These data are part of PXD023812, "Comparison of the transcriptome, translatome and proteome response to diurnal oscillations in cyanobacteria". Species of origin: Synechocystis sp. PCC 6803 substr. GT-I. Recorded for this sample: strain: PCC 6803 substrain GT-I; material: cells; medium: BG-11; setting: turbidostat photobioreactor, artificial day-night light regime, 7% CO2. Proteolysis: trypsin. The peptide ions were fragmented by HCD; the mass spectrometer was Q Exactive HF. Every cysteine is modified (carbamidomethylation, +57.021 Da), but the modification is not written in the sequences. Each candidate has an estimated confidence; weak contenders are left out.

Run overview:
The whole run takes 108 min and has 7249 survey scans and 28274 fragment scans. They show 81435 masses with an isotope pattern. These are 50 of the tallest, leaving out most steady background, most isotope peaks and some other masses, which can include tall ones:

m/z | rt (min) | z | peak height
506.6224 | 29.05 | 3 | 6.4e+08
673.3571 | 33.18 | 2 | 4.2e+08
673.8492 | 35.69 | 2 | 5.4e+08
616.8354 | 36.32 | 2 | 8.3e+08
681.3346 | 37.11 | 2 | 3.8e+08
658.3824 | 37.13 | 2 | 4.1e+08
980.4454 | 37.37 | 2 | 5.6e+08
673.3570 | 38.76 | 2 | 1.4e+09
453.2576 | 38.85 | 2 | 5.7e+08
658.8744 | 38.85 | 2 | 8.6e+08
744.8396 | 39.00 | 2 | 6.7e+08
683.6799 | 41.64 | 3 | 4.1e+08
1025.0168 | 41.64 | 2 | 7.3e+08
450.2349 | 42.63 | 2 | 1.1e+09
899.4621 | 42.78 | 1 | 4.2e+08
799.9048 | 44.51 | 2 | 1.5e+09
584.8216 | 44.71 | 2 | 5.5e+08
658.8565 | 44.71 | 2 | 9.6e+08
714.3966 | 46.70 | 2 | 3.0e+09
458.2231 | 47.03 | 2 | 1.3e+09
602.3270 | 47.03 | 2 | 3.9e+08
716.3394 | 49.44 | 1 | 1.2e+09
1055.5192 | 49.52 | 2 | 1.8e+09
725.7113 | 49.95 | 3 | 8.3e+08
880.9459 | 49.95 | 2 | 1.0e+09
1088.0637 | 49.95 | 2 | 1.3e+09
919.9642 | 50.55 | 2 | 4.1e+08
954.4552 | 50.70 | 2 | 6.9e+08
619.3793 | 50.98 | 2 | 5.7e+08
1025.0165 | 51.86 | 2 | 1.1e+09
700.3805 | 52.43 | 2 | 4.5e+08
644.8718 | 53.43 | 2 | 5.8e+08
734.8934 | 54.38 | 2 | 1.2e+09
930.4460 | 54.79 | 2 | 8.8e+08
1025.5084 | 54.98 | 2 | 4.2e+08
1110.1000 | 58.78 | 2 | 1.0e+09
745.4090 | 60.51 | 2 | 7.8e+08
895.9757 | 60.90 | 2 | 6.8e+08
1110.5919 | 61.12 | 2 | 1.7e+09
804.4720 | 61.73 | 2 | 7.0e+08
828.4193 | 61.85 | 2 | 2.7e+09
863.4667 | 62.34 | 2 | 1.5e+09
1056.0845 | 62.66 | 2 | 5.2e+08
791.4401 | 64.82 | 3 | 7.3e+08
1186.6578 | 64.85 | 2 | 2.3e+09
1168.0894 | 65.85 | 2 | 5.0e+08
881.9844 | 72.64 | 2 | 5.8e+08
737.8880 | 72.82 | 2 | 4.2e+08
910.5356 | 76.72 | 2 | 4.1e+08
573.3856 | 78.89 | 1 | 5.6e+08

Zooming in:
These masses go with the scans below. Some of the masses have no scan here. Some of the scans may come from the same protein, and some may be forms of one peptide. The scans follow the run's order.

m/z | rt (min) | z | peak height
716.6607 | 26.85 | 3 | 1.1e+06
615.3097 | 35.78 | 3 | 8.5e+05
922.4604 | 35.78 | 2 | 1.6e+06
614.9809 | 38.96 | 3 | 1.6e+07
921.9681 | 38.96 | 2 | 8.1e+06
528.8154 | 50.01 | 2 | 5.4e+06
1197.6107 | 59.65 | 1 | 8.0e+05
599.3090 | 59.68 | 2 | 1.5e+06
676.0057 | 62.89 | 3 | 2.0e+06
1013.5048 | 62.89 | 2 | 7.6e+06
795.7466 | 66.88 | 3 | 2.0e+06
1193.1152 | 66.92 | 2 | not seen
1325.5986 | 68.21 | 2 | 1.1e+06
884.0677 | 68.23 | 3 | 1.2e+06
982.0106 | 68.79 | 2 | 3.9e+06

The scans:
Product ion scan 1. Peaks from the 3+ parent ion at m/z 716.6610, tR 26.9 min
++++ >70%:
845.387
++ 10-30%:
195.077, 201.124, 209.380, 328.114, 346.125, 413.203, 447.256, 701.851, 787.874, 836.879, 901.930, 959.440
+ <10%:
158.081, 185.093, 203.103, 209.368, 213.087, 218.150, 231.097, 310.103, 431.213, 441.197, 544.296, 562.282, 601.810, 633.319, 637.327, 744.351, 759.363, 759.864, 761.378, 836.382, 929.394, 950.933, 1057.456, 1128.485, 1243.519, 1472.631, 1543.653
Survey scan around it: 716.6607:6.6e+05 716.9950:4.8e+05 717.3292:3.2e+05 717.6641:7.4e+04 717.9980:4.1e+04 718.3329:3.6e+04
Marked peaks: 201.124 is y2-NH3, 203.103 is a2, 213.087 is b2-H2O, 218.150 is y2, 231.097 is b2, 328.114 is b3-H2O, 346.125 is b3, 441.197 is b4-H2O, 447.256 is y4, 544.296 is y10^2, 562.282 is y5, 601.810 is y11^2, 633.319 is y6, 637.327 is y12^2, 701.851 is y13^2, 744.351 is y7-NH3, 759.363 is y14^2, 759.864 is y14^2 isotope, 761.378 is y7, 787.874 is y15^2, 836.382 is y16-H2O^2, 836.879 is y16-NH3^2, 845.387 is y16^2, 901.930 is y17^2, 950.933 is y18-NH3^2, 959.440 is y18^2
Peptide matches:
1) ETDIN[Deamidated]GDEADRGIQADTQAK (99%)

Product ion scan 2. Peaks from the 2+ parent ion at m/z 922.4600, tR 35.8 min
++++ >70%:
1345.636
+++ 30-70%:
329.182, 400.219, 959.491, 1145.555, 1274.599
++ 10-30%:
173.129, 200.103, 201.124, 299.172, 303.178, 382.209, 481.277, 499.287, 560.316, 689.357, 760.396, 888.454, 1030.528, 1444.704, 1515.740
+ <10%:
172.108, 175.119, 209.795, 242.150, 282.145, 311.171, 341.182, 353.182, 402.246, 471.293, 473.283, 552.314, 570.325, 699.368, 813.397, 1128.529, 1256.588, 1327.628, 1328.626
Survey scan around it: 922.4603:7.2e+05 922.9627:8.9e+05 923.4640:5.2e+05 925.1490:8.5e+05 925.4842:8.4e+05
Marked peaks: 172.108 is int QA-CO, 173.129 is a2, 175.119 is y1, 200.103 is int QA, 201.124 is b2, 242.150 is int IQ, 299.172 is int QAV, 303.178 is y2, 311.171 is b3-H2O, 329.182 is b3, 382.209 is b4-H2O, 400.219 is b4, 402.246 is y3, 471.293 is a5, 473.283 is y4, 481.277 is b5-H2O, 499.287 is b5, 552.314 is b6-H2O, 560.316 is y5, 570.325 is b6, 689.357 is y6, 699.368 is b7, 760.396 is y7, 813.397 is y16-H2O^2, 888.454 is y8, 959.491 is y9, 1030.528 is y10, 1128.529 is y11-NH3, 1145.555 is y11, 1256.588 is y12-H2O, 1274.599 is y12, 1327.628 is y13-H2O, 1328.626 is y13-H2O isotope, 1345.636 is y13, 1444.704 is y14, 1515.740 is y15
Peptide matches:
1) SIQAVAEN[Deamidated]AAQAESAVQR (99%)

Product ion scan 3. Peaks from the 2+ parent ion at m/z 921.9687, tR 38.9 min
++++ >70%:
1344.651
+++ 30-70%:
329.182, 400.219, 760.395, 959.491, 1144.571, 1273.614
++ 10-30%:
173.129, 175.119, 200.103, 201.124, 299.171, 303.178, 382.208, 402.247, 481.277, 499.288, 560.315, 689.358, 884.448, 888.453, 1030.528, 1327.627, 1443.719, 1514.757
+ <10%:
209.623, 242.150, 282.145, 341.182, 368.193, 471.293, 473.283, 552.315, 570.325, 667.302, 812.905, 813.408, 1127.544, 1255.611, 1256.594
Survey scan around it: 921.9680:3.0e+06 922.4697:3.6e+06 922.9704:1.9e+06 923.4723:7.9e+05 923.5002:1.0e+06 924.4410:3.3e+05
Relative to scan 2, the neutral mass is about 0.98 Da lighter. The peaks in common include that scan's y3, y4, y5, y6, y7, y8, y9 and y10. Moved by the same mass: that scan's y11 to 1144.571, y12 to 1273.614, y13 to 1344.651, y14 to 1443.719, y15 to 1514.757.
Marked peaks: 173.129 is a2, 175.119 is y1, 200.103 is int QA, 201.124 is b2, 242.150 is int IQ, 299.171 is int QAV, 303.178 is y2, 329.182 is b3, 382.208 is b4-H2O, 400.219 is b4, 402.247 is y3, 471.293 is a5, 473.283 is y4, 481.277 is b5-H2O, 499.288 is b5, 552.315 is b6-H2O, 560.315 is y5, 570.325 is b6, 689.358 is y6, 760.395 is y7, 812.905 is y16-H2O^2, 813.408 is b8, 884.448 is b9, 888.453 is y8, 959.491 is y9, 1030.528 is y10, 1127.544 is y11-NH3, 1144.571 is y11, 1255.611 is y12-H2O, 1256.594 is y12-NH3, 1273.614 is y12, 1327.627 is y13-NH3, 1344.651 is y13, 1443.719 is y14, 1514.757 is y15
Peptide matches:
1) SIQAVAENAAQAESAVQR (99%)

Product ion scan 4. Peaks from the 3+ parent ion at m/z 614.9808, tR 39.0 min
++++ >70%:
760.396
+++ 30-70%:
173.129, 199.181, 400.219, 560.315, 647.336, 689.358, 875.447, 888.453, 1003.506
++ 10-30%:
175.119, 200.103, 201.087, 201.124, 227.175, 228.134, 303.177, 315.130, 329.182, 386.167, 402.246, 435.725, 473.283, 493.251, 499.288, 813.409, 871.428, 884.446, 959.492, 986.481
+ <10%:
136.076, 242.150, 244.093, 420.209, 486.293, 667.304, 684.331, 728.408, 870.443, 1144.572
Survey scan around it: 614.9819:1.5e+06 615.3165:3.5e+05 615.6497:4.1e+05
The same neutral mass as scan 3, at another charge and at about the same time. Shared peaks include scan 3's y3, y4, y5, y6, y7, y8, y9 and y11.
Marked peaks: 173.129 is a2, 175.119 is y1, 200.103 is int QA, 201.087 is int AE, 201.124 is b2, 228.134 is int VQ, 242.150 is int IQ, 244.093 is int EN, 303.177 is y2, 315.130 is int AEN, 329.182 is b3, 386.167 is int AENA, 400.219 is b4, 402.246 is y3, 435.725 is y8-H2O^2, 473.283 is y4, 499.288 is b5, 560.315 is y5, 689.358 is y6, 760.396 is y7, 813.409 is b8, 870.443 is y8-H2O, 871.428 is y8-NH3, 884.446 is b9, 888.453 is y8, 959.492 is y9, 1144.572 is y11
Peptide matches:
1) SIQAVAENAAQAESAVQR (99%)

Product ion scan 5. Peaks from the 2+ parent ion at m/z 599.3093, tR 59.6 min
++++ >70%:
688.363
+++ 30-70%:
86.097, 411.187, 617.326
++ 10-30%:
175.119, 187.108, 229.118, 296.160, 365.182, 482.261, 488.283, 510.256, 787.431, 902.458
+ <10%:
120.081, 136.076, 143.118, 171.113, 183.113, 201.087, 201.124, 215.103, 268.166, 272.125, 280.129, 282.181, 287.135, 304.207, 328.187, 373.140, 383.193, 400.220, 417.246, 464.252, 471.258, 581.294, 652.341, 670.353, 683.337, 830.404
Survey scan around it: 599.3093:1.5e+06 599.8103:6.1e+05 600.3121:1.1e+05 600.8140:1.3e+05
Marked peaks: 86.097 is L/I immonium, 143.118 is int VA-CO, 171.113 is int VA, 175.119 is y1, 187.108 is int DV-CO, 201.087 is int AE, 201.124 is int LD-CO, 215.103 is int DV, 229.118 is int LD, 268.166 is a3, 272.125 is int AEA, 287.135 is y2-NH3, 296.160 is b3, 328.187 is int LDV, 383.193 is a4, 400.220 is y3-NH3, 411.187 is b4, 417.246 is y3, 471.258 is y4-NH3, 482.261 is a5, 488.283 is y4, 510.256 is b5, 581.294 is b6, 617.326 is y5, 670.353 is y6-H2O, 688.363 is y6, 787.431 is y7, 902.458 is y8
Peptide matches:
1) [Gln->pyro-Glu]-QALDVAEALER (99%)

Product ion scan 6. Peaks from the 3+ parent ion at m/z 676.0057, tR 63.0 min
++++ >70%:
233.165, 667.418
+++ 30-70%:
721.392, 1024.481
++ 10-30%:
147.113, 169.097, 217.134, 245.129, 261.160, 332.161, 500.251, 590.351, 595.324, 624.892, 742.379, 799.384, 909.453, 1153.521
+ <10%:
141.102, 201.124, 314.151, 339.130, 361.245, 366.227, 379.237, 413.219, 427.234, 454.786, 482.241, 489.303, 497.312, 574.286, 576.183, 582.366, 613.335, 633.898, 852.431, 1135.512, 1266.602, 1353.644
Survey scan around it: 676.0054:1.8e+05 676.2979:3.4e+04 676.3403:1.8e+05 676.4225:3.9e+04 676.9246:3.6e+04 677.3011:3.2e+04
Marked peaks: 141.102 is int PA-CO, 147.113 is y1, 169.097 is int PA, 201.124 is int SL, 217.134 is int PF-CO, 233.165 is a2, 245.129 is int PF, 261.160 is b2, 314.151 is int PFS-H2O, 332.161 is int PFS, 361.245 is y3, 379.237 is int IPAP, 413.219 is int PAPF, 489.303 is y4, 500.251 is int PAPFS, 574.286 is int PFSLE, 590.351 is y5, 613.335 is int PAPFSL, 721.392 is y6, 799.384 is y14^2, 852.431 is y7, 909.453 is y8, 1024.481 is y9, 1135.512 is y10-H2O, 1153.521 is y10, 1266.602 is y11, 1353.644 is y12
Peptide matches:
1) FIPAPFSLEN[Deamidated]GMMTQTLK (99%)

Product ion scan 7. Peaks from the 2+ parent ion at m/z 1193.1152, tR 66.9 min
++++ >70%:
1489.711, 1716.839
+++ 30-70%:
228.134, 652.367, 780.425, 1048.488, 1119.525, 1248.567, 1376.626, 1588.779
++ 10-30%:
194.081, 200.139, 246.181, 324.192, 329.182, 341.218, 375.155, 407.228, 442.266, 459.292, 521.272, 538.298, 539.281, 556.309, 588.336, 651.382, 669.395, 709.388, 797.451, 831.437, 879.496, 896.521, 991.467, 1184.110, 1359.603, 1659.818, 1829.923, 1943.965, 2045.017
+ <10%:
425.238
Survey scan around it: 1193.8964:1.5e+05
Marked peaks: 200.139 is a2, 228.134 is b2, 246.181 is y2, 324.192 is b3-NH3, 329.182 is int LTN, 341.218 is b3, 425.238 is b4-NH3, 442.266 is b4, 459.292 is y4, 538.298 is b5-H2O, 539.281 is b5-NH3, 556.309 is b5, 588.336 is y5, 651.382 is b6-H2O, 652.367 is b6-NH3, 669.395 is b6, 709.388 is b7-NH3, 780.425 is b8-NH3, 797.451 is b8, 831.437 is y7, 879.496 is b9-NH3, 896.521 is b9, 991.467 is y8, 1048.488 is y9, 1119.525 is y10, 1184.110 is prec-H2O^2, 1248.567 is y11, 1359.603 is y12-NH3, 1376.626 is y12, 1489.711 is y13, 1588.779 is y14, 1659.818 is y15, 1716.839 is y16, 1829.923 is y17, 1943.965 is y18, 2045.017 is y19
Peptide matches:
1) QVLTNLGAVLQEAGCGWENVVK (99%)

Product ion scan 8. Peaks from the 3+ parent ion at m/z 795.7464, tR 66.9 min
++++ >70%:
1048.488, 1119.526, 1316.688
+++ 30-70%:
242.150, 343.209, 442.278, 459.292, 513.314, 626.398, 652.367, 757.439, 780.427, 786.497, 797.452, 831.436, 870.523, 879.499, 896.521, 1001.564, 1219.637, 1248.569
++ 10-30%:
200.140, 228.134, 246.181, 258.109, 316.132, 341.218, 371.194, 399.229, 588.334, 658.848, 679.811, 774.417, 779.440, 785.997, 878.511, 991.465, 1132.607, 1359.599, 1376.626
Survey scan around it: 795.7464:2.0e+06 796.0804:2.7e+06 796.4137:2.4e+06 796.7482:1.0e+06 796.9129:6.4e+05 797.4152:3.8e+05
The same neutral mass as scan 7, at another charge and at about the same time. Recurring here: that scan's y4, y5, y7, y8, y9, y10, y11 and y12.
Marked peaks: 200.140 is a2, 228.134 is b2, 242.150 is int LQ, 246.181 is y2, 258.109 is int QE, 316.132 is int WE, 341.218 is b3, 371.194 is int LQE, 459.292 is y4, 588.334 is y5, 652.367 is b6-NH3, 679.811 is y12-H2O^2, 774.417 is y6, 779.440 is b8-H2O, 780.427 is b8-NH3, 797.452 is b8, 831.436 is y7, 878.511 is b9-H2O, 879.499 is b9-NH3, 896.521 is b9, 991.465 is y8, 1048.488 is y9, 1119.526 is y10, 1248.569 is y11, 1359.599 is y12-NH3, 1376.626 is y12
Peptide matches:
1) QVLTNLGAVLQEAGCGWENVVK (99%)

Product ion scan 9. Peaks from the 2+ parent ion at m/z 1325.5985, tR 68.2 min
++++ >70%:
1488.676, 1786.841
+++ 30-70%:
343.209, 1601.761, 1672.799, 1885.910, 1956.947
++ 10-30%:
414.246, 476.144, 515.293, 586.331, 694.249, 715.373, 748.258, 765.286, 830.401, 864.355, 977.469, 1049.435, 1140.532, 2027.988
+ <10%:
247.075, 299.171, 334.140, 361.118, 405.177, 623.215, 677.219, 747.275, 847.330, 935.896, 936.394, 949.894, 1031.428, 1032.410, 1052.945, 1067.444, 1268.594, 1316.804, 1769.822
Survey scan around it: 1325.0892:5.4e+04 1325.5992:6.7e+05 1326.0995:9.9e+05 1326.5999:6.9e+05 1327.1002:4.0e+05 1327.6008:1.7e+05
Marked peaks: 247.075 is b2, 299.171 is int NAI, 334.140 is int DFA, 343.209 is y3, 361.118 is b3, 405.177 is int DFAA, 414.246 is y4, 476.144 is b4, 515.293 is y5, 586.331 is y6, 623.215 is b5, 677.219 is b6-NH3, 694.249 is b6, 715.373 is y7, 747.275 is b7-H2O, 748.258 is b7-NH3, 765.286 is b7, 830.401 is y8, 847.330 is b8-NH3, 864.355 is b8, 977.469 is y9, 1031.428 is b10-H2O, 1032.410 is b10-NH3, 1049.435 is b10, 1140.532 is y10, 1268.594 is y11, 1488.676 is y13, 1601.761 is y14, 1672.799 is y15, 1769.822 is y16-NH3, 1786.841 is y16, 1885.910 is y17, 1956.947 is y18, 2027.988 is y19
Peptide matches:
1) DMNDFAAVNAIYGQYFDEATAPAR (99%)

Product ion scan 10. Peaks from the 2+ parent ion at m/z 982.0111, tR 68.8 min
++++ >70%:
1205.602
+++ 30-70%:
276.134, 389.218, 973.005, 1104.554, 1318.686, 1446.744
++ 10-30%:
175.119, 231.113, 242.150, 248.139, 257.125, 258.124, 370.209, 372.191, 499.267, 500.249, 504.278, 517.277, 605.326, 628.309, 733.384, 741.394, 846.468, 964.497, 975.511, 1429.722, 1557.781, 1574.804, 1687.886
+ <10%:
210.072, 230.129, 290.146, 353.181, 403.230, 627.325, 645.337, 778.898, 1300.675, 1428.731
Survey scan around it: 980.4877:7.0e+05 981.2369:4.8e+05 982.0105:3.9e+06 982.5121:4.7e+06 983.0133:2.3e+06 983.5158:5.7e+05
Marked peaks: 175.119 is y1, 242.150 is int LQ, 248.139 is a2, 257.125 is int QQ, 258.124 is b2-H2O, 276.134 is b2, 290.146 is y2, 370.209 is int LQQ, 372.191 is b3-NH3, 389.218 is b3, 403.230 is y3, 499.267 is b4-H2O, 500.249 is b4-NH3, 504.278 is y4, 517.277 is b4, 605.326 is y5, 627.325 is b5-H2O, 628.309 is b5-NH3, 645.337 is b5, 733.384 is y6, 741.394 is b6-NH3, 778.898 is y13-H2O^2, 846.468 is y7, 973.005 is prec-H2O^2, 975.511 is y8, 1104.554 is y9, 1205.602 is y10, 1300.675 is y11-H2O, 1318.686 is y11, 1428.731 is y12-H2O, 1429.722 is y12-NH3, 1446.744 is y12, 1557.781 is y13-NH3, 1574.804 is y13, 1687.886 is y14
Peptide matches:
1) QFLQQLTEELQTTLDR (99%)

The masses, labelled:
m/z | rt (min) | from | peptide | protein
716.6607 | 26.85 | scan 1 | ETDIN[Deamidated]GDEADRGIQADTQAK | sll0041
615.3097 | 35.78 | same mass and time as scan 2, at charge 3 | SIQAVAEN[Deamidated]AAQAESAVQR | sll0041
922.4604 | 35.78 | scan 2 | SIQAVAEN[Deamidated]AAQAESAVQR | sll0041
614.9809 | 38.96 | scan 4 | SIQAVAENAAQAESAVQR | sll0041
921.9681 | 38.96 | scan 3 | SIQAVAENAAQAESAVQR | sll0041
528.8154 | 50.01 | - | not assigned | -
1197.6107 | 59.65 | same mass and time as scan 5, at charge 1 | [Gln->pyro-Glu]-QALDVAEALER | sll0041
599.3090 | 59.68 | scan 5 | [Gln->pyro-Glu]-QALDVAEALER | sll0041
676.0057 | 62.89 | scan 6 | FIPAPFSLEN[Deamidated]GMMTQTLK | Long-chain-fatty-acid CoA ligase (P73004)
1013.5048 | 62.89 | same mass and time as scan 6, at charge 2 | FIPAPFSLEN[Deamidated]GMMTQTLK | Long-chain-fatty-acid CoA ligase (P73004)
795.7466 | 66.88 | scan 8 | QVLTNLGAVLQEAGCGWENVVK | slr0709
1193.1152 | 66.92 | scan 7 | QVLTNLGAVLQEAGCGWENVVK | slr0709
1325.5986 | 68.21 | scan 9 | DMNDFAAVNAIYGQYFDEATAPAR | slr0709
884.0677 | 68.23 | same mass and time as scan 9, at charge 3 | DMNDFAAVNAIYGQYFDEATAPAR | slr0709
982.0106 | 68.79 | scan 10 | QFLQQLTEELQTTLDR | sll0041

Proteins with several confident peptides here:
- Scans 1, 2, 3, 4, 5 and 10: 4 peptides of Putative methyl-accepting chemotaxis protein sll0041 (sll0041, Q55445). These scans cover residues 71-90, 465-480, 752-762 and 769-786 of its 1000 residues.
- Scans 7, 8 and 9: 2 peptides of RutC family protein slr0709 (slr0709, P52761). These scans cover residues 55-76 and 83-106 of its 130 residues.